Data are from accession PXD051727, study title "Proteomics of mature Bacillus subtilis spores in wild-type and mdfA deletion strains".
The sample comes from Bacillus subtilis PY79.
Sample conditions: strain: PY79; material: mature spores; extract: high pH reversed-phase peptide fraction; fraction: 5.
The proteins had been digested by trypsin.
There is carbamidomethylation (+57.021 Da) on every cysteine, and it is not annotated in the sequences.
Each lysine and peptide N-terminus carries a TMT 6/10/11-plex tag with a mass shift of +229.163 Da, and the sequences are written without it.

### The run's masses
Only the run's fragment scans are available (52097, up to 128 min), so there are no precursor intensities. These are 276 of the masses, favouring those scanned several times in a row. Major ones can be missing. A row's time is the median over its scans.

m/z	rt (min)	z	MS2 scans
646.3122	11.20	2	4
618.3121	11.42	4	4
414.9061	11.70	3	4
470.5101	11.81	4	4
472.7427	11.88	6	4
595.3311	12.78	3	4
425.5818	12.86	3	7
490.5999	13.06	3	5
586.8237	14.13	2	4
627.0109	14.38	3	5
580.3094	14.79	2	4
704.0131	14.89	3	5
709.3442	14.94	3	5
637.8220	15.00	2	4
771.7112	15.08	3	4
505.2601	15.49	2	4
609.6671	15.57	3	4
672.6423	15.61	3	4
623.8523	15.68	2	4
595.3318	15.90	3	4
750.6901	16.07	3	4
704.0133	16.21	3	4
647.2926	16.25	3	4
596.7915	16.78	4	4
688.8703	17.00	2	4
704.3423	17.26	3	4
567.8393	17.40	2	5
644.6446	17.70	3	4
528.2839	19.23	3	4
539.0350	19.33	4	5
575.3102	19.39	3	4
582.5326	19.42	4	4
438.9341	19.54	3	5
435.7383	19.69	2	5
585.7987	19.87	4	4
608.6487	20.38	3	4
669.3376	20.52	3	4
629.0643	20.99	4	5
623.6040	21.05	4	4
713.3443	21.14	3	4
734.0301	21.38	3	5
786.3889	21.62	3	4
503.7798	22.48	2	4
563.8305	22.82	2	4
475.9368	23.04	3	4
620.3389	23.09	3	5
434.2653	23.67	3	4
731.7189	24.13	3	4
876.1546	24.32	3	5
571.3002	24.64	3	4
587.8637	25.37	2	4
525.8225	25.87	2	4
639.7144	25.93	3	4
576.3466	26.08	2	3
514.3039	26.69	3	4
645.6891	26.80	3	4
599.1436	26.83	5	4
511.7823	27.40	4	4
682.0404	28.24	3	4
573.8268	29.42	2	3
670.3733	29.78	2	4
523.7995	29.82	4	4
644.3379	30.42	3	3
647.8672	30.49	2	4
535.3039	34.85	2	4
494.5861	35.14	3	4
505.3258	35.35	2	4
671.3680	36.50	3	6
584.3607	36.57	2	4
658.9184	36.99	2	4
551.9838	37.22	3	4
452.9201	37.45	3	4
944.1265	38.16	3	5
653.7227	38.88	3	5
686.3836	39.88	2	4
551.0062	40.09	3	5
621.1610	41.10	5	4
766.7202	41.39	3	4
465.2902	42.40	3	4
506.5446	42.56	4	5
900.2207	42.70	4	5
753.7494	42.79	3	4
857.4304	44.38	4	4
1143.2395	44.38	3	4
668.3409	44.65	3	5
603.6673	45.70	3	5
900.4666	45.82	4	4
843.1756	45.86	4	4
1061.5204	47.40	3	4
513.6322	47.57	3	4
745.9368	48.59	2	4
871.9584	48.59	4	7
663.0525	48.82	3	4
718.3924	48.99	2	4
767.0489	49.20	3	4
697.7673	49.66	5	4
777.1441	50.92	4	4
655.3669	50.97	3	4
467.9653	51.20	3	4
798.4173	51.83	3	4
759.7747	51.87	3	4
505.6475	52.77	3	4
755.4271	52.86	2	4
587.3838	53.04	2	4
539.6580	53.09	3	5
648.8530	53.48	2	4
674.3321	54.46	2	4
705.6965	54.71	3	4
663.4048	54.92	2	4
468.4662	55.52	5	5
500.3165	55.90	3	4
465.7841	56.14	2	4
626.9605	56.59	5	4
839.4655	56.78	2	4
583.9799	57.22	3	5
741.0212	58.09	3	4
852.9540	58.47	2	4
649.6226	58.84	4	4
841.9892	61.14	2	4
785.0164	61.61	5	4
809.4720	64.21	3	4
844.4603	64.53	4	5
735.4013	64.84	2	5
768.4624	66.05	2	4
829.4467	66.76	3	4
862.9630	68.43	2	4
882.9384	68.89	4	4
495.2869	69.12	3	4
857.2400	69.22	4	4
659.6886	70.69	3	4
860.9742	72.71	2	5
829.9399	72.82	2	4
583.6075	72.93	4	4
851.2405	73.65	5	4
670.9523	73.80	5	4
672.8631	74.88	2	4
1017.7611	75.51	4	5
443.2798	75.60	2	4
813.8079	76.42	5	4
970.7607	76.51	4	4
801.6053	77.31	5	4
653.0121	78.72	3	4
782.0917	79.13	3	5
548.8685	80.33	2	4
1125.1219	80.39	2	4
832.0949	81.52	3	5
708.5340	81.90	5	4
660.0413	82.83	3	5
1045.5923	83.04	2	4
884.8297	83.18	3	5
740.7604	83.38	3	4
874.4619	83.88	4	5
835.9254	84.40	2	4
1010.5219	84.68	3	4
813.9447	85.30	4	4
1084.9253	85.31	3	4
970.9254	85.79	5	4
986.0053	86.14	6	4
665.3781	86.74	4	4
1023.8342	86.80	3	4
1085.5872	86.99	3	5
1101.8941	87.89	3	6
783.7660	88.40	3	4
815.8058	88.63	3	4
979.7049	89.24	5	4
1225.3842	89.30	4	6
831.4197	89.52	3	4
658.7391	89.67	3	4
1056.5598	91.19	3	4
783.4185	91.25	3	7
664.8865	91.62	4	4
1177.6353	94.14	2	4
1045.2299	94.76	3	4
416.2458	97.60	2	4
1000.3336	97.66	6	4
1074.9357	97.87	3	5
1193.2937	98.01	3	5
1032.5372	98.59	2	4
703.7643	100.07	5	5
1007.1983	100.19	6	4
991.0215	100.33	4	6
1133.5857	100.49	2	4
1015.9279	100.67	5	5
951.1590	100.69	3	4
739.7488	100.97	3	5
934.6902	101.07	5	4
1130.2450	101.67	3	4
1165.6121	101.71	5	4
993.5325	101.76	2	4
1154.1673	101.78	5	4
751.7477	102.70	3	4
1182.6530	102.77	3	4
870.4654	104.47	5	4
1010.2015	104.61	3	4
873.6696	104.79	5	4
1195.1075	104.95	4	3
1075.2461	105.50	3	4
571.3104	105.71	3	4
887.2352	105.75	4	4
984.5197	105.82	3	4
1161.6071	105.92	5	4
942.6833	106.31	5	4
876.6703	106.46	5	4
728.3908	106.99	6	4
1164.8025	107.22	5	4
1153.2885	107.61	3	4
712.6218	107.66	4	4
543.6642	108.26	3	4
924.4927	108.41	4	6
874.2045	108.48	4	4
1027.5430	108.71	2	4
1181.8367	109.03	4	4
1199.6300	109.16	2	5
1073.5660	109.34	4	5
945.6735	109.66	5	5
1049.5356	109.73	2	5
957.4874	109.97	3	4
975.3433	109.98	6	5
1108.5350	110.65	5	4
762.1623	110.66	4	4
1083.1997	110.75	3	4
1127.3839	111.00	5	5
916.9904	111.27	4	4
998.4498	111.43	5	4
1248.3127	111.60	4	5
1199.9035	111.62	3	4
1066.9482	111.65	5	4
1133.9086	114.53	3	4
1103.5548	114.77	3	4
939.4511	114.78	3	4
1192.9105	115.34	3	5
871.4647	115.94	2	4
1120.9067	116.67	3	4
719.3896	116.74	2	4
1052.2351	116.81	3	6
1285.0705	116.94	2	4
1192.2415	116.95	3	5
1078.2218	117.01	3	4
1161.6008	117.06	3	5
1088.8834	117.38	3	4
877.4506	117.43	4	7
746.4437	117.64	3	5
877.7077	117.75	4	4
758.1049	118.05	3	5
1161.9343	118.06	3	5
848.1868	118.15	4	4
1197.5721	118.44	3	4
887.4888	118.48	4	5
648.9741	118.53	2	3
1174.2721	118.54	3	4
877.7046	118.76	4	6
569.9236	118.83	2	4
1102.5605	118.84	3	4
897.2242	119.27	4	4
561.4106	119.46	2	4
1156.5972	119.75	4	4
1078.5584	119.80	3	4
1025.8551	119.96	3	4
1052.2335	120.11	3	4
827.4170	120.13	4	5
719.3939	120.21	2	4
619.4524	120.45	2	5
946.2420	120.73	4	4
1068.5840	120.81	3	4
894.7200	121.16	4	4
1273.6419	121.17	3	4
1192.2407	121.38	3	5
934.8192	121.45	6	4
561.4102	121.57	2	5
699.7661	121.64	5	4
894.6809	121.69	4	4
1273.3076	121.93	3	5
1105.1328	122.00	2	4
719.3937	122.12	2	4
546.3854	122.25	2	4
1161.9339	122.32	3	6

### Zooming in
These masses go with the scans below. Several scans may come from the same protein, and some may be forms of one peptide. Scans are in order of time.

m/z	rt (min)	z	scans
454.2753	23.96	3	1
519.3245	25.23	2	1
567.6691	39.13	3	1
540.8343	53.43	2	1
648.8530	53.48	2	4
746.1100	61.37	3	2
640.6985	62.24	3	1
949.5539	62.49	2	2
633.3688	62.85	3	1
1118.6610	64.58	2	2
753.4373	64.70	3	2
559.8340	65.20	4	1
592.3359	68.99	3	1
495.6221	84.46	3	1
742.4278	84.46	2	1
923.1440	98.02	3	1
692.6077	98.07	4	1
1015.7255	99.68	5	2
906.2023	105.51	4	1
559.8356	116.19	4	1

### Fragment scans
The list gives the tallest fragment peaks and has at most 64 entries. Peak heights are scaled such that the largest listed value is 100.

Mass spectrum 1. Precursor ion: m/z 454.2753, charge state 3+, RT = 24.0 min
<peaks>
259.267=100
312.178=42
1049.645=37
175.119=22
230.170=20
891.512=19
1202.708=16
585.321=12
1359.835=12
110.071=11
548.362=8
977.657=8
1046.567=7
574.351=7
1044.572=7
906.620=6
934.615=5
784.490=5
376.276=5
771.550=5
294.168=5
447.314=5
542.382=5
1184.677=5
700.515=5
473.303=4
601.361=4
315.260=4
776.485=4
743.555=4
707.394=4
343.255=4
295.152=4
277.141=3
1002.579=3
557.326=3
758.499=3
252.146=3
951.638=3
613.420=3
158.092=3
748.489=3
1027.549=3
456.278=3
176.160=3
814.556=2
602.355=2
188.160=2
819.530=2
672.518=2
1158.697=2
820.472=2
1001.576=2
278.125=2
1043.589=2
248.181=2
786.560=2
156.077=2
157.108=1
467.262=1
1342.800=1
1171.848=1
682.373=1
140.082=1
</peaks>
Fragment assignments: {"175.12": "y_1 +R", "312.18": "y_2 +H", "343.26": "b_1 +L", "700.52": "b_2 +K", "771.55": "b_3 +A", "934.62": "b_4 +Y", "1049.65": "b_5 +D", "157.11": "y_1-H2O", "158.09": "y_1-NH3", "294.17": "y_2-H2O", "295.15": "y_2-NH3", "315.26": "a_1", "672.52": "a_2", "743.56": "a_3", "906.62": "a_4", "707.39": "internal-KAYD", "110.07": "Imm-H", "230.17": "whole tag"}
What it could be:
- LKAYDHR 99%
From: Small ribosomal subunit protein uS10 (rpsJ, P21471)

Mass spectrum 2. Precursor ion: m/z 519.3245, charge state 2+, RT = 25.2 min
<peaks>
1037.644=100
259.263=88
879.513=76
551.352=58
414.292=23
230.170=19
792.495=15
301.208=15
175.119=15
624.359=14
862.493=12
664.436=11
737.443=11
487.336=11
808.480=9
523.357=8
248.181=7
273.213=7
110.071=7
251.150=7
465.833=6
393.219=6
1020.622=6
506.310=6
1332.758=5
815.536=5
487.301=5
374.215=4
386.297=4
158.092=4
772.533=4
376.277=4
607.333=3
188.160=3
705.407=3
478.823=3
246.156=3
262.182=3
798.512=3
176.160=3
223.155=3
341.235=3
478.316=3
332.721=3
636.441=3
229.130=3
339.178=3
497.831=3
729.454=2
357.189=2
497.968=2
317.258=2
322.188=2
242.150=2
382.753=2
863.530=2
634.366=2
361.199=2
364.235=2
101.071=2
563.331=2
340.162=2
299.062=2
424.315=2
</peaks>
Fragment assignments: {"175.12": "y_1 +R", "246.16": "y_2 +A", "374.22": "y_3 +Q", "487.30": "y_4 +I", "624.36": "y_5 +H", "737.44": "y_6 +I", "301.21": "b_1 +A", "414.29": "b_2 +I", "551.35": "b_3 +H", "664.44": "b_4 +I", "332.72": "b_4++", "792.50": "b_5 +Q", "863.53": "b_6 +A", "158.09": "y_1-NH3", "229.13": "y_2-NH3", "357.19": "y_3-NH3", "607.33": "y_5-NH3", "273.21": "a_1", "386.30": "a_2", "523.36": "a_3", "636.44": "a_4", "1037.64": "precursor", "364.24": "internal-IHI", "101.07": "Imm-Q", "110.07": "Imm-H", "230.17": "whole tag"}
What it could be:
- AIHIQAR 99%
From: FMN-dependent NADH:quinone oxidoreductase 2 (azoR2, O32224)

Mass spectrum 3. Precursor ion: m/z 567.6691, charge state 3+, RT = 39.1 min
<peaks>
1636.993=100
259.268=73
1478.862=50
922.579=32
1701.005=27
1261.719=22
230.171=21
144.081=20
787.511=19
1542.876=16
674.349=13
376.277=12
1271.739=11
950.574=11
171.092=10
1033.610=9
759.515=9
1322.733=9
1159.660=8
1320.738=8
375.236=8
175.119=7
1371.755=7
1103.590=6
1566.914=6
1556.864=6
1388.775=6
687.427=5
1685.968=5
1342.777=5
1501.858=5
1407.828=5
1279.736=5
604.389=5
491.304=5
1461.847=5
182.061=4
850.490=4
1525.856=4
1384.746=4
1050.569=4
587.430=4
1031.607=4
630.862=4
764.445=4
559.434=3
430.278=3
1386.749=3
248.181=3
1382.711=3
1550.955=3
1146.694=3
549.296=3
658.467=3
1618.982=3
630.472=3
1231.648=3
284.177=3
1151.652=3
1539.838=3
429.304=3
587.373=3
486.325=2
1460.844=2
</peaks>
Fragment assignments: {"376.28": "y_1 +K", "491.30": "y_2 +D", "604.39": "y_3 +L", "587.43": "b_1 +K", "658.47": "b_2 +A", "787.51": "b_3 +E", "950.57": "b_4 +Y", "687.43": "y_4-CH4SO", "850.49": "y_5-CH4SO", "1050.57": "y_7-CH4SO", "1033.61": "b_5-CH4SO", "1146.69": "b_6-CH4SO", "1261.72": "b_7-CH4SO", "559.43": "a_1", "630.47": "a_2", "759.52": "a_3", "922.58": "a_4", "230.17": "whole tag"}
What it could be:
- KAEYM[Oxidation]LDK 90%
From: Ribonuclease R (rnr, O32231)

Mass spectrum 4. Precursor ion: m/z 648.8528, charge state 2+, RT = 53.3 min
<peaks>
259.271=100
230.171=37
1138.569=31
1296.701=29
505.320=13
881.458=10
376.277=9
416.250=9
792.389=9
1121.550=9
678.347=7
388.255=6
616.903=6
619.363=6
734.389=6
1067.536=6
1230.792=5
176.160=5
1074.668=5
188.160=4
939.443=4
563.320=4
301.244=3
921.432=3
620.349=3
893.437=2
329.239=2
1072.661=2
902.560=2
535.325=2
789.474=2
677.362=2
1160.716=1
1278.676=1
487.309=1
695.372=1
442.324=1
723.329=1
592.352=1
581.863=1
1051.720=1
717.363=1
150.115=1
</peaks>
Fragment assignments: {"376.28": "y_1 +K", "505.32": "y_2 +E", "620.35": "y_3 +D", "734.39": "y_4 +N", "563.32": "b_3 +M[Oxidation]SV", "677.36": "b_4 +N", "792.39": "b_5 +D", "921.43": "b_6 +E", "487.31": "y_2-H2O", "717.36": "y_4-NH3", "535.33": "a_3", "1296.70": "precursor", "230.17": "whole tag"}
What it could be:
- M[Oxidation]SVNDEK 50%
- anything else 50%
From: SDR family NAD(P)-dependent oxidoreductase (J5227_15645, A0A8I2B9N7), if the peptide is right

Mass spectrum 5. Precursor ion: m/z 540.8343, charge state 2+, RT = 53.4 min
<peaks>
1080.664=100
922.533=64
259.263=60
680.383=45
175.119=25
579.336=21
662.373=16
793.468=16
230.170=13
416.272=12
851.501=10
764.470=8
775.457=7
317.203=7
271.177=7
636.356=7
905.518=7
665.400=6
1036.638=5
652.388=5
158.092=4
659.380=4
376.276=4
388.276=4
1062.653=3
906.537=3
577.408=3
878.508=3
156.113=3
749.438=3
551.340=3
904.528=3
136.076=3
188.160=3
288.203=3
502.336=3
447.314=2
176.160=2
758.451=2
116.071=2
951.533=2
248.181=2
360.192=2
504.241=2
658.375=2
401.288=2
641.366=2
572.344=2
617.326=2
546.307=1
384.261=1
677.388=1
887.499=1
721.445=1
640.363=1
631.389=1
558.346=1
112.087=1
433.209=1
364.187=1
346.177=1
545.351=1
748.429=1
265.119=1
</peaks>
Fragment assignments: {"175.12": "y_1 +R", "288.20": "y_2 +L", "401.29": "y_3 +I", "502.34": "y_4 +T", "665.40": "y_5 +Y", "764.47": "y_6 +V", "317.20": "b_1 +S", "416.27": "b_2 +V", "579.34": "b_3 +Y", "680.38": "b_4 +T", "793.47": "b_5 +I", "158.09": "y_1-NH3", "271.18": "y_2-NH3", "384.26": "y_3-NH3", "662.37": "b_4-H2O", "775.46": "b_5-H2O", "388.28": "a_2", "551.34": "a_3", "652.39": "a_4", "1080.66": "precursor", "346.18": "internal-VYT-H2O", "364.19": "internal-VYT", "112.09": "Imm-R-NH3", "136.08": "Imm-Y", "230.17": "whole tag"}
What it could be:
- SVYTILR 99%
From: Small ribosomal subunit protein uS10 (rpsJ, P21471)

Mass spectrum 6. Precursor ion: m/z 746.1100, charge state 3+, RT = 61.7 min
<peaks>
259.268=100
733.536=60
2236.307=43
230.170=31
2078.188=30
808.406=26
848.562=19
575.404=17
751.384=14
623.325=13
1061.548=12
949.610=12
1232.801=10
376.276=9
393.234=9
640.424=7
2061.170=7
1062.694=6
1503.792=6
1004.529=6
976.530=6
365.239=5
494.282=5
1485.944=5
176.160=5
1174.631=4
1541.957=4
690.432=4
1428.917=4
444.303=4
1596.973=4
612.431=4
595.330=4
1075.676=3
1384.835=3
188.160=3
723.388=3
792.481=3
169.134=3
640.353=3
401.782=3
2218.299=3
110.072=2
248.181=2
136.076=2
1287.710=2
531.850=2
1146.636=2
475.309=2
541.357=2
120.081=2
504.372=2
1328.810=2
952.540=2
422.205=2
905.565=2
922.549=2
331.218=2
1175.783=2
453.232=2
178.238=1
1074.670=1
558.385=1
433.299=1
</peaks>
Fragment assignments: {"376.28": "y_1 +K", "733.54": "y_2 +K", "848.56": "y_3 +D", "949.61": "y_4 +T", "475.31": "y_4++", "1062.69": "y_5 +L", "531.85": "y_5++", "1175.78": "y_6 +L", "1232.80": "y_7 +G", "1428.92": "y_9 +PV", "1485.94": "y_10 +G", "922.55": "y_13++ +TEQ", "393.23": "b_1 +Y", "494.28": "b_2 +T", "623.33": "b_3 +E", "751.38": "b_4 +Q", "808.41": "b_5 +G", "1004.53": "b_7 +PV", "1061.55": "b_8 +G", "1174.63": "b_9 +L", "1287.71": "b_10 +L", "1503.79": "b_12 +TD", "1596.97": "y_11-NH3", "365.24": "a_1", "595.33": "a_3", "723.39": "a_4", "976.53": "a_7", "1146.64": "a_9", "2236.31": "precursor", "136.08": "Imm-Y", "230.17": "whole tag"}
What it could be:
- YTEQGPVGLLTDKK 99%
From: FMN-dependent NADH:quinone oxidoreductase 2 (azoR2, O32224)

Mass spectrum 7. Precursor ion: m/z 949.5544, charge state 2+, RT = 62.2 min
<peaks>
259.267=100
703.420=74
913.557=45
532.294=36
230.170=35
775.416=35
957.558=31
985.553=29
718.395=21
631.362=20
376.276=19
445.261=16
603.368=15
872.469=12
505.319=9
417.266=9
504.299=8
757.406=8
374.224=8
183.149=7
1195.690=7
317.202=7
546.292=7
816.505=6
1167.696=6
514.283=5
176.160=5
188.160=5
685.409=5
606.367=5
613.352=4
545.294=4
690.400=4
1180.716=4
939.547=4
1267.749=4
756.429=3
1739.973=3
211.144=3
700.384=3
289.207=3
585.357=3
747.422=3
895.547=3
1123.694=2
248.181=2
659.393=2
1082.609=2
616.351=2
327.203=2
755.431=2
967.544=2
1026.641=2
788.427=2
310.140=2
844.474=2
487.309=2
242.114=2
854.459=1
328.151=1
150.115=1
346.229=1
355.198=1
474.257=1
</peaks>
Fragment assignments: {"376.28": "y_1 +K", "505.32": "y_2 +E", "606.37": "y_3 +T", "703.42": "y_4 +P", "816.51": "y_5 +L", "913.56": "y_6 +P", "1026.64": "y_7 +I", "1123.69": "y_8 +P", "1180.72": "y_9 +G", "1267.75": "y_10 +S", "317.20": "b_1 +S", "374.22": "b_2 +G", "445.26": "b_3 +A", "532.29": "b_4 +S", "631.36": "b_5 +V", "718.40": "b_6 +S", "775.42": "b_7 +G", "872.47": "b_8 +P", "985.55": "b_9 +I", "1082.61": "b_10 +P", "1195.69": "b_11 +L", "487.31": "y_2-H2O", "685.41": "y_4-H2O", "895.55": "y_6-H2O", "514.28": "b_4-H2O", "613.35": "b_5-H2O", "700.38": "b_6-H2O", "757.41": "b_7-H2O", "854.46": "b_8-H2O", "967.54": "b_9-H2O", "289.21": "a_1", "346.23": "a_2", "417.27": "a_3", "504.30": "a_4", "603.37": "a_5", "690.40": "a_6", "747.42": "a_7", "844.47": "a_8", "957.56": "a_9", "1167.70": "a_11", "183.15": "internal-PI-CO", "211.14": "internal-PI", "242.11": "internal-SGP", "310.14": "internal-PTE-H2O", "328.15": "internal-PTE", "355.20": "internal-SGPI", "230.17": "whole tag"}
What it could be:
- SGASVSGPIPLPTEK 99%
From: Small ribosomal subunit protein uS10 (rpsJ, P21471)

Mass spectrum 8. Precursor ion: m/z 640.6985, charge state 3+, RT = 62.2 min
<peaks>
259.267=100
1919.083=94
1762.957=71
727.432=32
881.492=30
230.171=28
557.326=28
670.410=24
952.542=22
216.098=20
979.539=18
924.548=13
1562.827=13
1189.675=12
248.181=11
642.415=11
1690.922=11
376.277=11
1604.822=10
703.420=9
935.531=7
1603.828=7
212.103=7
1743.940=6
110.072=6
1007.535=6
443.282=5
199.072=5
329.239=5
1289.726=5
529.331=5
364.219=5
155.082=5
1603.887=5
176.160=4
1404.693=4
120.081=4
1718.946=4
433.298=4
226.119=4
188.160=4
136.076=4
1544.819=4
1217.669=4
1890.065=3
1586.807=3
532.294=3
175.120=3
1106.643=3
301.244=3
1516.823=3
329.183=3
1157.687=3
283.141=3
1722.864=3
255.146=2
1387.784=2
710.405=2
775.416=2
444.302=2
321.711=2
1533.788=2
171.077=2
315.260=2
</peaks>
Fragment assignments: none made
What it could be: no reliable match

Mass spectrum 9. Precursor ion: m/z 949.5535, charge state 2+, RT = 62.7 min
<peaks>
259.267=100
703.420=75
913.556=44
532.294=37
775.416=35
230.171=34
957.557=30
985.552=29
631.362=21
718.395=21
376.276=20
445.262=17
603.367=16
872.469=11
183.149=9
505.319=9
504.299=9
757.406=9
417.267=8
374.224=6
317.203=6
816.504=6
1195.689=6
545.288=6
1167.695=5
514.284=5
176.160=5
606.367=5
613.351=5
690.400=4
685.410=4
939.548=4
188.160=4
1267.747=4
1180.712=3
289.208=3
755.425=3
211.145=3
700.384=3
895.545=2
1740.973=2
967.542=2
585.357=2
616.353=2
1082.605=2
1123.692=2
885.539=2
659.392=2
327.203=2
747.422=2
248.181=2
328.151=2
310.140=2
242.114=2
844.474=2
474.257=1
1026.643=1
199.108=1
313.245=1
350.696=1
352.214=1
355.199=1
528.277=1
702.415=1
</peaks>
Same precursor as scan 7. The peaks in common include scan 7's y_3, y_4, y_5, y_6, y_7, y_8, y_9 and y_10.
Fragment assignments: {"376.28": "y_1 +K", "505.32": "y_2 +E", "606.37": "y_3 +T", "703.42": "y_4 +P", "816.50": "y_5 +L", "913.56": "y_6 +P", "1026.64": "y_7 +I", "1123.69": "y_8 +P", "1180.71": "y_9 +G", "1267.75": "y_10 +S", "317.20": "b_1 +S", "374.22": "b_2 +G", "445.26": "b_3 +A", "532.29": "b_4 +S", "631.36": "b_5 +V", "718.40": "b_6 +S", "775.42": "b_7 +G", "872.47": "b_8 +P", "985.55": "b_9 +I", "1082.61": "b_10 +P", "1195.69": "b_11 +L", "685.41": "y_4-H2O", "895.55": "y_6-H2O", "514.28": "b_4-H2O", "613.35": "b_5-H2O", "700.38": "b_6-H2O", "757.41": "b_7-H2O", "967.54": "b_9-H2O", "289.21": "a_1", "417.27": "a_3", "504.30": "a_4", "603.37": "a_5", "690.40": "a_6", "747.42": "a_7", "844.47": "a_8", "957.56": "a_9", "1167.70": "a_11", "183.15": "internal-PI-CO", "199.11": "internal-PT", "211.15": "internal-PI", "242.11": "internal-SGP", "310.14": "internal-PTE-H2O", "328.15": "internal-PTE", "355.20": "internal-SGPI", "230.17": "whole tag"}
What it could be:
- SGASVSGPIPLPTEK 99%
From: Small ribosomal subunit protein uS10 (rpsJ, P21471)

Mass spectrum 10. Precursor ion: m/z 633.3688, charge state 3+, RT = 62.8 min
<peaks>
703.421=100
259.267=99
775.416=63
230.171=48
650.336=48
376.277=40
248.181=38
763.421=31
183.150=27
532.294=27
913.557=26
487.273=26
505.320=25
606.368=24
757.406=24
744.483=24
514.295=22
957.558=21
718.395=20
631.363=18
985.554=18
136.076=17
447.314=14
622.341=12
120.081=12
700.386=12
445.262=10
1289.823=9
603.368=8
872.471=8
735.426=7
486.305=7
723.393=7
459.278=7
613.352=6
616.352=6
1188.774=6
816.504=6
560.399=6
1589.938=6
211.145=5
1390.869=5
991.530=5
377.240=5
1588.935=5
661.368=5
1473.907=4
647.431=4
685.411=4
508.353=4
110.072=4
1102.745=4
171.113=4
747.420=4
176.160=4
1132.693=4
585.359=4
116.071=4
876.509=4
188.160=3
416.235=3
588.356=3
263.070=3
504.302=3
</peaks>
Same neutral mass as scan 9, at another charge and at about the same time. The peaks in common include scan 9's b_8, b_9, y_1, y_2, y_3, y_4, y_5 and y_6.
Fragment assignments: {"376.28": "y_1 +K", "505.32": "y_2 +E", "606.37": "y_3 +T", "703.42": "y_4 +P", "816.50": "y_5 +L", "913.56": "y_6 +P", "445.26": "b_3 +SGA", "532.29": "b_4 +S", "631.36": "b_5 +V", "718.40": "b_6 +S", "775.42": "b_7 +G", "872.47": "b_8 +P", "985.55": "b_9 +I", "588.36": "y_3-H2O", "685.41": "y_4-H2O", "613.35": "b_5-H2O", "700.39": "b_6-H2O", "757.41": "b_7-H2O", "504.30": "a_4", "603.37": "a_5", "747.42": "a_7", "957.56": "a_9", "183.15": "internal-PI-CO", "211.15": "internal-PI", "230.17": "whole tag"}
What it could be:
- SGASVSGPIPLPTEK 99%
From: Small ribosomal subunit protein uS10 (rpsJ, P21471)

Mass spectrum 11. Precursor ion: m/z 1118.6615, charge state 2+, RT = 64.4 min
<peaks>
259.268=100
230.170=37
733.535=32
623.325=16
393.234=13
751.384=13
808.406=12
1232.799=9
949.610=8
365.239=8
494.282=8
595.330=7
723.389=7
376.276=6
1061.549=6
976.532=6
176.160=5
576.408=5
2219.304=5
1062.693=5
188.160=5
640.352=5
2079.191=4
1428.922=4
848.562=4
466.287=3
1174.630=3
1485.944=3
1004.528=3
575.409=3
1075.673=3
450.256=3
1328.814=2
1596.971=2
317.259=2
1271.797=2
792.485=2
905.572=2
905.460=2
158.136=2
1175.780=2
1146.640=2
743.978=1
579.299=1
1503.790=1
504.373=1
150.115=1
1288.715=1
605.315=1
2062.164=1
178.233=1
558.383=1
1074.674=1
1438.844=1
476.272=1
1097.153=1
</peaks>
The same neutral mass as scan 6, in a different charge state, but 3 min later. The peaks in common include scan 6's y_2, y_3, y_4, y_5, y_6, y_7, y_9 and y_10.
Fragment assignments: {"376.28": "y_1 +K", "733.54": "y_2 +K", "848.56": "y_3 +D", "949.61": "y_4 +T", "1062.69": "y_5 +L", "1175.78": "y_6 +L", "1232.80": "y_7 +G", "1428.92": "y_9 +PV", "1485.94": "y_10 +G", "393.23": "b_1 +Y", "494.28": "b_2 +T", "623.33": "b_3 +E", "751.38": "b_4 +Q", "808.41": "b_5 +G", "905.46": "b_6 +P", "1004.53": "b_7 +V", "1061.55": "b_8 +G", "1174.63": "b_9 +L", "1503.79": "b_12 +LTD", "1596.97": "y_11-NH3", "476.27": "b_2-H2O", "605.32": "b_3-H2O", "365.24": "a_1", "466.29": "a_2", "595.33": "a_3", "723.39": "a_4", "976.53": "a_7", "1146.64": "a_9", "230.17": "whole tag"}
What it could be:
- YTEQGPVGLLTDKK 99%
From: FMN-dependent NADH:quinone oxidoreductase 2 (azoR2, O32224)

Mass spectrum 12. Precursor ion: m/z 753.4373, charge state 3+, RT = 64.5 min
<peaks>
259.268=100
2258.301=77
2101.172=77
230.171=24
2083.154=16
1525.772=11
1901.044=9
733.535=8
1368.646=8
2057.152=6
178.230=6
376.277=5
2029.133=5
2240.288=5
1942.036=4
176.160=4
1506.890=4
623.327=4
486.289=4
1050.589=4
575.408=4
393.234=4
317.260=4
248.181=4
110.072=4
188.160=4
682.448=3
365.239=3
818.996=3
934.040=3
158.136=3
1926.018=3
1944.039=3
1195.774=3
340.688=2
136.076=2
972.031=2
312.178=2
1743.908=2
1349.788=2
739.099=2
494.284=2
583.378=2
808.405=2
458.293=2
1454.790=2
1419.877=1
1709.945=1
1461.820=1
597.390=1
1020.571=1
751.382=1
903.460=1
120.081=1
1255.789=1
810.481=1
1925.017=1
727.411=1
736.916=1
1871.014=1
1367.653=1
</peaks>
Fragment assignments: {"376.28": "y_1 +K", "733.54": "y_2 +K", "393.23": "b_1 +Y", "494.28": "b_2 +T", "623.33": "b_3 +E", "751.38": "b_4 +Q", "808.41": "b_5 +G", "1525.77": "b_12", "365.24": "a_1", "2258.30": "precursor", "136.08": "Imm-Y", "230.17": "whole tag"}
What it could be:
- YTEQGPVGLLTDKK, carrying a sodium ion in place of a proton (+21.982 Da) at an undetermined site 40%
- anything else 60%
From: FMN-dependent NADH:quinone oxidoreductase 2 (azoR2, O32224), if the peptide is right

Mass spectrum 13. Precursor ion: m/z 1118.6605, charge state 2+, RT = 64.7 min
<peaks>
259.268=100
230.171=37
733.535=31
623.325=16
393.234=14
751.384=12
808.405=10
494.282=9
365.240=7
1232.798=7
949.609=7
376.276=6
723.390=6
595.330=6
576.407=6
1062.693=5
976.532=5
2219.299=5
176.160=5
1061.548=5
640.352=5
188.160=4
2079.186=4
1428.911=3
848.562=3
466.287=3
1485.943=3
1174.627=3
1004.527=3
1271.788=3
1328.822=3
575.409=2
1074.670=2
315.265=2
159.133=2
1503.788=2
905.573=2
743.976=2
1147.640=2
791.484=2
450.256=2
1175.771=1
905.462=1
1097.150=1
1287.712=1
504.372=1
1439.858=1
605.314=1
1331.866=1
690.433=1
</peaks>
The same neutral mass as scan 6, in a different charge state, but 3 min later. Recurring here: that scan's y_2, y_3, y_4, y_5, y_6, y_7, y_9 and y_10.
Fragment assignments: {"376.28": "y_1 +K", "733.54": "y_2 +K", "848.56": "y_3 +D", "949.61": "y_4 +T", "1062.69": "y_5 +L", "1175.77": "y_6 +L", "1232.80": "y_7 +G", "1331.87": "y_8 +V", "1428.91": "y_9 +P", "1485.94": "y_10 +G", "393.23": "b_1 +Y", "494.28": "b_2 +T", "623.33": "b_3 +E", "751.38": "b_4 +Q", "808.41": "b_5 +G", "905.46": "b_6 +P", "1004.53": "b_7 +V", "1061.55": "b_8 +G", "1174.63": "b_9 +L", "1287.71": "b_10 +L", "1503.79": "b_12 +TD", "605.31": "b_3-H2O", "365.24": "a_1", "466.29": "a_2", "595.33": "a_3", "723.39": "a_4", "976.53": "a_7", "230.17": "whole tag"}
What it could be:
- YTEQGPVGLLTDKK 99%
From: FMN-dependent NADH:quinone oxidoreductase 2 (azoR2, O32224)

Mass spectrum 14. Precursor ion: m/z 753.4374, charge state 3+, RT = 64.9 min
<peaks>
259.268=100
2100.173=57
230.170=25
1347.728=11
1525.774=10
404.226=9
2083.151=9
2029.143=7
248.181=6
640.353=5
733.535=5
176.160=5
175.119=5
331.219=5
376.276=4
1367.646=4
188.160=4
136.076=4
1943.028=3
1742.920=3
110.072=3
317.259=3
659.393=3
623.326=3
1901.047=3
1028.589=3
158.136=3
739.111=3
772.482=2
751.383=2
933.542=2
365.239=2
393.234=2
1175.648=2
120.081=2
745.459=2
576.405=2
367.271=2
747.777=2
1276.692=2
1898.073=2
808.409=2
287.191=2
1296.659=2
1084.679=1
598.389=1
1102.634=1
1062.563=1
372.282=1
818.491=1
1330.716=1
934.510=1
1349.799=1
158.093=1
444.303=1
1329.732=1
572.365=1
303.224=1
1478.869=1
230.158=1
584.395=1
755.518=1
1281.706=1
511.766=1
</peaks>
Fragment assignments: {"376.28": "y_1 +K", "733.54": "y_2 +K", "367.27": "y_2++", "1084.68": "y_5 +LTD[Cation:Na]", "818.49": "y_11++", "933.54": "y_13++ +TE", "393.23": "b_1 +Y", "623.33": "b_3 +TE", "751.38": "b_4 +Q", "808.41": "b_5 +G", "1525.77": "b_12", "745.46": "y_10-H2O++", "365.24": "a_1", "136.08": "Imm-Y", "230.17": "whole tag"}
What it could be:
- YTEQGPVGLLTDKK plus a sodium ion in place of a proton (+21.982 Da), site not determined 40%
- anything else 60%
From: FMN-dependent NADH:quinone oxidoreductase 2 (azoR2, O32224), if the peptide is right

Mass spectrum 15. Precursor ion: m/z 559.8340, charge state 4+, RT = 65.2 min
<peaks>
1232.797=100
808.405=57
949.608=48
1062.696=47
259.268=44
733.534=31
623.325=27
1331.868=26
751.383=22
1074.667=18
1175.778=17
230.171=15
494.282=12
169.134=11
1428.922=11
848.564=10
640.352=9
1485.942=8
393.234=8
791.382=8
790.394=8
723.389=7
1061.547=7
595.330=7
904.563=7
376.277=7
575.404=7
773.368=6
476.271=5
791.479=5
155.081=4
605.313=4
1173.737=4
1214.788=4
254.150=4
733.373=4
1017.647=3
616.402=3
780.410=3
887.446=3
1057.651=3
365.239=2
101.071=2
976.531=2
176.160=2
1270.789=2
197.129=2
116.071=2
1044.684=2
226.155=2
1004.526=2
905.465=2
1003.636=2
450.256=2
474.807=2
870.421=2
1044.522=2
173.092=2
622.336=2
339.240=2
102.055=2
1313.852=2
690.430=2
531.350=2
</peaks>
Same neutral mass as scan 13, in a different charge state and at about the same time. Shared peaks include scan 13's y_3, y_4, y_5, y_6, y_7, y_8, y_9 and y_10.
Fragment assignments: {"376.28": "y_1 +K", "733.53": "y_2 +K", "848.56": "y_3 +D", "949.61": "y_4 +T", "1062.70": "y_5 +L", "1175.78": "y_6 +L", "1232.80": "y_7 +G", "1331.87": "y_8 +V", "1428.92": "y_9 +P", "1485.94": "y_10 +G", "393.23": "b_1 +Y", "494.28": "b_2 +T", "623.33": "b_3 +E", "751.38": "b_4 +Q", "808.41": "b_5 +G", "905.47": "b_6 +P", "1004.53": "b_7 +V", "1061.55": "b_8 +G", "1044.68": "y_5-H2O", "1214.79": "y_7-H2O", "1313.85": "y_8-H2O", "476.27": "b_2-H2O", "605.31": "b_3-H2O", "733.37": "b_4-H2O", "790.39": "b_5-H2O", "791.38": "b_5-NH3", "887.45": "b_6-H2O", "1044.52": "b_8-NH3", "365.24": "a_1", "595.33": "a_3", "723.39": "a_4", "780.41": "a_5", "976.53": "a_7", "155.08": "internal-GP", "169.13": "internal-PV-CO", "197.13": "internal-PV", "254.15": "internal-GPV", "101.07": "Imm-Q", "102.06": "Imm-E", "230.17": "whole tag"}
What it could be:
- YTEQGPVGLLTDKK 99%
From: FMN-dependent NADH:quinone oxidoreductase 2 (azoR2, O32224)

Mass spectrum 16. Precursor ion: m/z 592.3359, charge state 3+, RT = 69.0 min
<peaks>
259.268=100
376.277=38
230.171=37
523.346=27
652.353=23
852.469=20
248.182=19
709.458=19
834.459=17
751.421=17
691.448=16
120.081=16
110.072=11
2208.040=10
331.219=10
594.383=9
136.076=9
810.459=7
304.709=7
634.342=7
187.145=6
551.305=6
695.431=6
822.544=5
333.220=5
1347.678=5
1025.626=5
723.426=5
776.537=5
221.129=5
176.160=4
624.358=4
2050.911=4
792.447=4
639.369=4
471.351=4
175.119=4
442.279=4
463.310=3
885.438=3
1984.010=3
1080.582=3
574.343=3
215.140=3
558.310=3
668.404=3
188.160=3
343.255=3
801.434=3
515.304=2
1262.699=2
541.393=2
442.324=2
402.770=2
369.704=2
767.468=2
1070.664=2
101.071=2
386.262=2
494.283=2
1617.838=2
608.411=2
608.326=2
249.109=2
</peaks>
Fragment assignments: {"376.28": "y_1 +K", "523.35": "y_2 +F", "594.38": "y_3 +A", "695.43": "y_4 +T", "810.46": "y_5 +D", "331.22": "b_1 +T", "494.28": "b_2 +Y", "551.31": "b_3 +G", "652.35": "b_4 +T", "751.42": "b_5 +V", "852.47": "b_6 +T", "1080.58": "b_8 +LD", "792.45": "y_5-H2O", "634.34": "b_4-H2O", "834.46": "b_6-H2O", "624.36": "a_4", "723.43": "a_5", "120.08": "Imm-F", "136.08": "Imm-Y", "230.17": "whole tag"}
What it could be:
- TYGTVTLDTAFK 99%
From: Penicillin-binding protein 4 (pbpD, P40750)

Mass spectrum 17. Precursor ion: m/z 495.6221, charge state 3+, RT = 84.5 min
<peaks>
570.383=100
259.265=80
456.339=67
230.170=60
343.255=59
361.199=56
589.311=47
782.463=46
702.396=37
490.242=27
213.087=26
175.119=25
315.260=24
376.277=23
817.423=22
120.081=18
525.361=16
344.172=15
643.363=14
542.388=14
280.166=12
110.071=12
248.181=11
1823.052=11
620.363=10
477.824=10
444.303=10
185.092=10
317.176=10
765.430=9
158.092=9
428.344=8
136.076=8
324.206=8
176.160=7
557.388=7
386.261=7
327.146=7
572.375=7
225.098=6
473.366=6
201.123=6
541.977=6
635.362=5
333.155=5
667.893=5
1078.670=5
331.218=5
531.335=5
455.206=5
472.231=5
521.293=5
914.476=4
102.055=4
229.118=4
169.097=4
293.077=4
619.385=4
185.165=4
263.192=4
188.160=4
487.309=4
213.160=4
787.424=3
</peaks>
Fragment assignments: {"175.12": "y_1 +R", "361.20": "y_2 +W", "490.24": "y_3 +E", "589.31": "y_4 +V", "702.40": "y_5 +I", "817.42": "y_6 +D", "914.48": "y_7 +P", "343.26": "b_1 +L", "456.34": "b_2 +L", "570.38": "b_3 +N", "782.46": "b_5 +PD", "158.09": "y_1-NH3", "344.17": "y_2-NH3", "472.23": "y_3-H2O", "765.43": "b_5-NH3", "315.26": "a_1", "428.34": "a_2", "542.39": "a_3", "185.09": "internal-PD-CO", "185.17": "internal-IV-CO", "201.12": "internal-DI-CO", "213.09": "internal-PD", "213.16": "internal-IV", "229.12": "internal-DI", "102.06": "Imm-E", "230.17": "whole tag"}
What it could be:
- LLNPDIVEWR at M+1 99%
From: 3-dehydroquinate dehydratase (aroD, P35146)

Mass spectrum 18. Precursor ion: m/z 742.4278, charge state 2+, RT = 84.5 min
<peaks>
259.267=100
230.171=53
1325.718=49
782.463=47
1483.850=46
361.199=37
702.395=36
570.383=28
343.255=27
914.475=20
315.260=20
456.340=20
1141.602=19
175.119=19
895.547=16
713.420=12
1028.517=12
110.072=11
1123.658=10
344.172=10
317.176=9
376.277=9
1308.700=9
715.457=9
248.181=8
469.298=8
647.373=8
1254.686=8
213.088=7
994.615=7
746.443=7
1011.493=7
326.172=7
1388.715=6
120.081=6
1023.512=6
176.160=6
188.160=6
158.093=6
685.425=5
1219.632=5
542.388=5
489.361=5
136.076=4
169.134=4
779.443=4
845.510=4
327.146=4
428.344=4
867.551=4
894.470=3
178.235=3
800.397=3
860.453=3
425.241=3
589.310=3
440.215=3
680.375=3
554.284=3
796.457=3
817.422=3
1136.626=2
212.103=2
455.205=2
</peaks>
Fragment assignments: {"175.12": "y_1 +R", "361.20": "y_2 +W", "589.31": "y_4 +VE", "702.40": "y_5 +I", "817.42": "y_6 +D", "914.48": "y_7 +P", "1028.52": "y_8 +N", "1141.60": "y_9 +L", "343.26": "b_1 +L", "456.34": "b_2 +L", "570.38": "b_3 +N", "782.46": "b_5 +PD", "895.55": "b_6 +I", "994.62": "b_7 +V", "1123.66": "b_8 +E", "158.09": "y_1-NH3", "344.17": "y_2-NH3", "800.40": "y_6-NH3", "1011.49": "y_8-NH3", "315.26": "a_1", "428.34": "a_2", "542.39": "a_3", "867.55": "a_6", "1483.85": "precursor", "212.10": "internal-NP", "213.09": "internal-PD", "326.17": "internal-PDI", "425.24": "internal-PDIV", "440.22": "internal-LNPD", "554.28": "internal-PDIVE", "230.17": "whole tag"}
What it could be:
- LLNPDIVEWR 99%
From: 3-dehydroquinate dehydratase (aroD, P35146)

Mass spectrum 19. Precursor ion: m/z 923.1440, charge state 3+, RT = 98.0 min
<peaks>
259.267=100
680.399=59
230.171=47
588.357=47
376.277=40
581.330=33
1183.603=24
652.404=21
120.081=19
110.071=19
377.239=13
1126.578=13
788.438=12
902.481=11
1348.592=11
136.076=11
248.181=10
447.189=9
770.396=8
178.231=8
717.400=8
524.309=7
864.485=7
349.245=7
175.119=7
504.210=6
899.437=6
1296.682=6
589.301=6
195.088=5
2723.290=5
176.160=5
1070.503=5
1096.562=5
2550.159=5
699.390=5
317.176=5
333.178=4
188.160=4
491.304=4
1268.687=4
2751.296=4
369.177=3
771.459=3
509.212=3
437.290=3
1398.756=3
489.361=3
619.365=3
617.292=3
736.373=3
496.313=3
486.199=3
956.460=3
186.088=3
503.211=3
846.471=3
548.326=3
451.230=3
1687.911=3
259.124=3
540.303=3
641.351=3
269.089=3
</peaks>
Fragment assignments: {"376.28": "y_1 +K", "491.30": "y_2 +D", "588.36": "y_3 +P", "717.40": "y_4 +E", "788.44": "y_5 +A", "902.48": "y_6 +N", "1096.56": "y_8 +GH", "736.37": "y_11++ +FVE", "377.24": "b_1 +F", "524.31": "b_2 +F", "581.33": "b_3 +G", "680.40": "b_4 +V", "864.49": "b_6 +PS", "1126.58": "b_8 +FD", "1183.60": "b_9 +G", "1296.68": "b_10 +I", "699.39": "y_4-H2O", "846.47": "b_6-H2O", "349.25": "a_1", "496.31": "a_2", "652.40": "a_4", "1268.69": "a_10", "186.09": "internal-NA", "195.09": "internal-GH", "447.19": "internal-PSFD", "504.21": "internal-PSFDG", "617.29": "internal-PSFDGI", "110.07": "Imm-H", "120.08": "Imm-F", "230.17": "whole tag"}
What it could be:
- FFGVPSFDGIFVEGHNAEPDK 99%
From: FMN-dependent NADH:quinone oxidoreductase 2 (azoR2, O32224)

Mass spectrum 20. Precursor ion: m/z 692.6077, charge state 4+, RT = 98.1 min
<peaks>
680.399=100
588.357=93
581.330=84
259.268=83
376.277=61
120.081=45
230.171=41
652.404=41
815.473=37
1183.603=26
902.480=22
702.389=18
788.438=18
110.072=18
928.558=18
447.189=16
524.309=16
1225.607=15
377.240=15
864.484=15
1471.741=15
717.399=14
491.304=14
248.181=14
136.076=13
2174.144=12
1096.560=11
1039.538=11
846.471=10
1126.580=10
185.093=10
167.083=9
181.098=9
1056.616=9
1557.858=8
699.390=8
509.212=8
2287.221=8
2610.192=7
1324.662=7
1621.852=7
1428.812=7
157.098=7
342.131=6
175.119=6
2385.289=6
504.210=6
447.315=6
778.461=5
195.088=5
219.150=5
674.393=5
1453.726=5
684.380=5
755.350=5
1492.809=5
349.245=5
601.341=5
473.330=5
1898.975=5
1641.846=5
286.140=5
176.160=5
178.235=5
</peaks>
Same neutral mass as scan 19, in a different charge state and at about the same time. Shared peaks include scan 19's b_9, y_1, y_2, y_3, y_4, y_5, y_6 and y_8.
Fragment assignments: {"376.28": "y_1 +K", "491.30": "y_2 +D", "588.36": "y_3 +P", "717.40": "y_4 +E", "788.44": "y_5 +A", "902.48": "y_6 +N", "1039.54": "y_7 +H", "1096.56": "y_8 +G", "1225.61": "y_9 +E", "1324.66": "y_10 +V", "1471.74": "y_11 +F", "1641.85": "y_13 +GI", "377.24": "b_1 +F", "524.31": "b_2 +F", "581.33": "b_3 +G", "680.40": "b_4 +V", "864.48": "b_6 +PS", "1126.58": "b_8 +FD", "1183.60": "b_9 +G", "699.39": "y_4-H2O", "1453.73": "y_11-H2O", "846.47": "b_6-H2O", "349.25": "a_1", "652.40": "a_4", "157.10": "internal-GV", "167.08": "internal-PS-H2O", "185.09": "internal-PS", "195.09": "internal-GH", "286.14": "internal-DGI", "342.13": "internal-EPD", "447.19": "internal-PSFD", "504.21": "internal-PSFDG", "110.07": "Imm-H", "120.08": "Imm-F", "230.17": "whole tag"}
What it could be:
- FFGVPSFDGIFVEGHNAEPDK 99%
From: FMN-dependent NADH:quinone oxidoreductase 2 (azoR2, O32224)

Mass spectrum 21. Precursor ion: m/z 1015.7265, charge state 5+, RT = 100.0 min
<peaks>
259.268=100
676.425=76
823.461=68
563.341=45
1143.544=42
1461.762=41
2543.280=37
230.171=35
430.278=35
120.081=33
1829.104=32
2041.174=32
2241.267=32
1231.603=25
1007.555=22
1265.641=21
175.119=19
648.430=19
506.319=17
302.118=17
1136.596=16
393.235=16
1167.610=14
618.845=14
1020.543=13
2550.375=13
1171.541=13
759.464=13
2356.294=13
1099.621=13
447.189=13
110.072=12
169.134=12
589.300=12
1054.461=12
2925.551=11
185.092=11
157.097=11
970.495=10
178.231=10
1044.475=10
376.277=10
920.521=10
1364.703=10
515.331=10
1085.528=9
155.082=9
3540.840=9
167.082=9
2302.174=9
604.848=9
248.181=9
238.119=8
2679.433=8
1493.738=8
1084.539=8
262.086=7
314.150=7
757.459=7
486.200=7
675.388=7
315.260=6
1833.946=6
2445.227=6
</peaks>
Fragment assignments: {"175.12": "y_1 +R", "430.28": "y_4 +AIA", "1829.10": "y_12", "2041.17": "y_14 +PD", "2241.27": "y_16 +AE", "3540.84": "y_28", "393.24": "b_1 +Y", "506.32": "b_2 +I", "563.34": "b_3 +G", "676.43": "b_4 +I", "823.46": "b_5 +M[Oxidation]", "970.50": "b_6 +M[Oxidation]", "1084.54": "b_7 +N", "1231.60": "b_8 +F", "759.46": "b_5-CH4SO", "1020.54": "b_7-CH4SO", "1167.61": "b_8-CH4SO", "648.43": "a_4", "447.19": "internal-PSFD", "110.07": "Imm-H", "120.08": "Imm-F", "230.17": "whole tag"}
What it could be:
- YIGIM[Oxidation]M[Oxidation]NFFGVPSFDGIFVEGHNAEPDKAQQIKEDAIAR 90%
From: FMN-dependent NADH:quinone oxidoreductase 2 (azoR2, O32224)

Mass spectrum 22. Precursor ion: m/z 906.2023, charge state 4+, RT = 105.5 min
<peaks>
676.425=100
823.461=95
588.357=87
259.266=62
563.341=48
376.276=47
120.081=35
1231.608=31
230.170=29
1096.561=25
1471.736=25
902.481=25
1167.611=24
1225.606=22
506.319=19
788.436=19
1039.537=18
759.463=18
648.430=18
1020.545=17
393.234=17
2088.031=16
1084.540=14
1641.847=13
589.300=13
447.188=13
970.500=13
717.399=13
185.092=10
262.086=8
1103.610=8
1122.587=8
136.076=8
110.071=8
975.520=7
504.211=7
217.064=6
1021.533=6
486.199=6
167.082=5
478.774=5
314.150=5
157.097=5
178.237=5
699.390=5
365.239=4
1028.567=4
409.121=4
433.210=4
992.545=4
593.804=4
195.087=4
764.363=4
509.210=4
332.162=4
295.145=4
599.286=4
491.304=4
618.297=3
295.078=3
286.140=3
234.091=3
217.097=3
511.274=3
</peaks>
Compared with scan 21, this peptide measures about 1452.82 Da lighter. Recurring here: scan 21's b_1, b_2, b_3, b_4, b_5, b_6, b_7 and b_8. Shifted by that mass: scan 21's y_14 to 588.36 (y_3 here), y_16 to 788.44 (y_5 here), y_28 to 2088.03 (y_17 here).
Fragment assignments: {"376.28": "y_1 +K", "491.30": "y_2 +D", "588.36": "y_3 +P", "717.40": "y_4 +E", "788.44": "y_5 +A", "902.48": "y_6 +N", "1039.54": "y_7 +H", "1096.56": "y_8 +G", "1225.61": "y_9 +E", "1471.74": "y_11 +FV", "1641.85": "y_13 +GI", "2088.03": "y_17", "393.23": "b_1 +Y", "506.32": "b_2 +I", "563.34": "b_3 +G", "676.43": "b_4 +I", "823.46": "b_5 +M[Oxidation]", "970.50": "b_6 +M[Oxidation]", "1084.54": "b_7 +N", "1231.61": "b_8 +F", "699.39": "y_4-H2O", "1021.53": "y_7-H2O", "759.46": "b_5-CH4SO", "1020.55": "b_7-CH4SO", "1167.61": "b_8-CH4SO", "365.24": "a_1", "648.43": "a_4", "157.10": "internal-GV", "167.08": "internal-PS-H2O", "185.09": "internal-PS", "195.09": "internal-GH", "234.09": "internal-M[Oxidation]N-CO", "262.09": "internal-M[Oxidation]N", "286.14": "internal-DGI", "295.08": "internal-M[Oxidation]M[Oxidation]", "295.15": "internal-FF", "314.15": "internal-PSF-H2O", "332.16": "internal-PSF", "409.12": "internal-M[Oxidation]M[Oxidation]N", "433.21": "internal-FDGI", "447.19": "internal-PSFD", "504.21": "internal-PSFDG", "110.07": "Imm-H", "120.08": "Imm-F", "136.08": "Imm-Y", "230.17": "whole tag"}
What it could be:
- YIGIM[Oxidation]M[Oxidation]NFFGVPSFDGIFVEGHNAEPDK 99%
From: FMN-dependent NADH:quinone oxidoreductase 2 (azoR2, O32224)

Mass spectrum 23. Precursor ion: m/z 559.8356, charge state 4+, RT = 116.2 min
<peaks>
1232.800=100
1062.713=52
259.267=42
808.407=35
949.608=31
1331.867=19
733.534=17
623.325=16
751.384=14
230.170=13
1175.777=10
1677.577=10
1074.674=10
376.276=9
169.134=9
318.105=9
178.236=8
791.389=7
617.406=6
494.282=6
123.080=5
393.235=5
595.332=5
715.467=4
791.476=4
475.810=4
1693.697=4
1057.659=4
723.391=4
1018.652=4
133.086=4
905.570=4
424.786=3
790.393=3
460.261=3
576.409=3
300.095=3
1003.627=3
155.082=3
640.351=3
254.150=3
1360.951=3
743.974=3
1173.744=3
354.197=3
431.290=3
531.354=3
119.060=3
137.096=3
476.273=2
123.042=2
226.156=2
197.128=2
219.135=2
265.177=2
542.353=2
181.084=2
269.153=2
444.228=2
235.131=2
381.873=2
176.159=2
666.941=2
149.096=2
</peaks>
The same neutral mass as scan 11, in a different charge state, but 52 min later. The peaks in common include scan 11's b_3, b_4, b_5, y_1, y_2, y_4, y_6 and y_7.
Fragment assignments: {"376.28": "y_1 +K", "733.53": "y_2 +K", "424.79": "y_3++ +D", "949.61": "y_4 +T", "1175.78": "y_6 +LL", "1232.80": "y_7 +G", "1331.87": "y_8 +V", "393.24": "b_1 +Y", "494.28": "b_2 +T", "623.33": "b_3 +E", "751.38": "b_4 +Q", "808.41": "b_5 +G", "476.27": "b_2-H2O", "790.39": "b_5-H2O", "595.33": "a_3", "723.39": "a_4", "155.08": "internal-GP", "169.13": "internal-PV-CO", "197.13": "internal-PV", "254.15": "internal-GPV", "230.17": "whole tag"}
What it could be:
- YTEQGPVGLLTDKK 99%
From: FMN-dependent NADH:quinone oxidoreductase 2 (azoR2, O32224)

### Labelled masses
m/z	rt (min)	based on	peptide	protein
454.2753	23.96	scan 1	LKAYDHR	rpsJ
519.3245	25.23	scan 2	AIHIQAR	azoR2
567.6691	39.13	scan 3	KAEYM[Oxidation]LDK	rnr
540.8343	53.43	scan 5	SVYTILR	rpsJ
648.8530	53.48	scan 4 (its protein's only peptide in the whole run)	M[Oxidation]SVNDEK (uncertain)	SDR family NAD(P)-dependent oxidoreductase (A0A8I2B9N7), if the peptide is right (rests on one peptide)
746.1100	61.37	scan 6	YTEQGPVGLLTDKK	azoR2
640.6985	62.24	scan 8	no label	-
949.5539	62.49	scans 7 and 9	SGASVSGPIPLPTEK	rpsJ
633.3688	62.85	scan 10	SGASVSGPIPLPTEK	rpsJ
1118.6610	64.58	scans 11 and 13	YTEQGPVGLLTDKK	azoR2
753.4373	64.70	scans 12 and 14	YTEQGPVGLLTDKK plus a sodium ion in place of a proton (+21.982 Da), site not determined (only a guess)	azoR2, if the peptide is right
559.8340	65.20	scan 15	YTEQGPVGLLTDKK	azoR2
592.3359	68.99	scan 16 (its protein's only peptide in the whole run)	TYGTVTLDTAFK	pbpD (rests on one peptide)
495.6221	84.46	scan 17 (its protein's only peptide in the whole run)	LLNPDIVEWR at M+1	aroD (rests on one peptide)
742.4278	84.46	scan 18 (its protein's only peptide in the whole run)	LLNPDIVEWR	aroD (rests on one peptide)
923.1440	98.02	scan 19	FFGVPSFDGIFVEGHNAEPDK	azoR2
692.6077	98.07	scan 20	FFGVPSFDGIFVEGHNAEPDK	azoR2
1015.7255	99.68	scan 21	YIGIM[Oxidation]M[Oxidation]NFFGVPSFDGIFVEGHNAEPDKAQQIKEDAIAR	azoR2
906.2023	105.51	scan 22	YIGIM[Oxidation]M[Oxidation]NFFGVPSFDGIFVEGHNAEPDK	azoR2
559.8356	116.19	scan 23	YTEQGPVGLLTDKK	azoR2

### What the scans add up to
- Scans 1, 5, 7, 9 and 10: 3 peptides of Small ribosomal subunit protein uS10 (rpsJ, P21471). These scans cover residues 10-16 and 32-53 of its 102 residues.
- Scans 2, 6, 11, 13, 15, 19, 20, 21, 22 and 23: 5 peptides of FMN-dependent NADH:quinone oxidoreductase 2 (azoR2, O32224). These scans cover residues 127-147 and 165-203 of its 211 residues. Scans 12 and 14 may belong here too.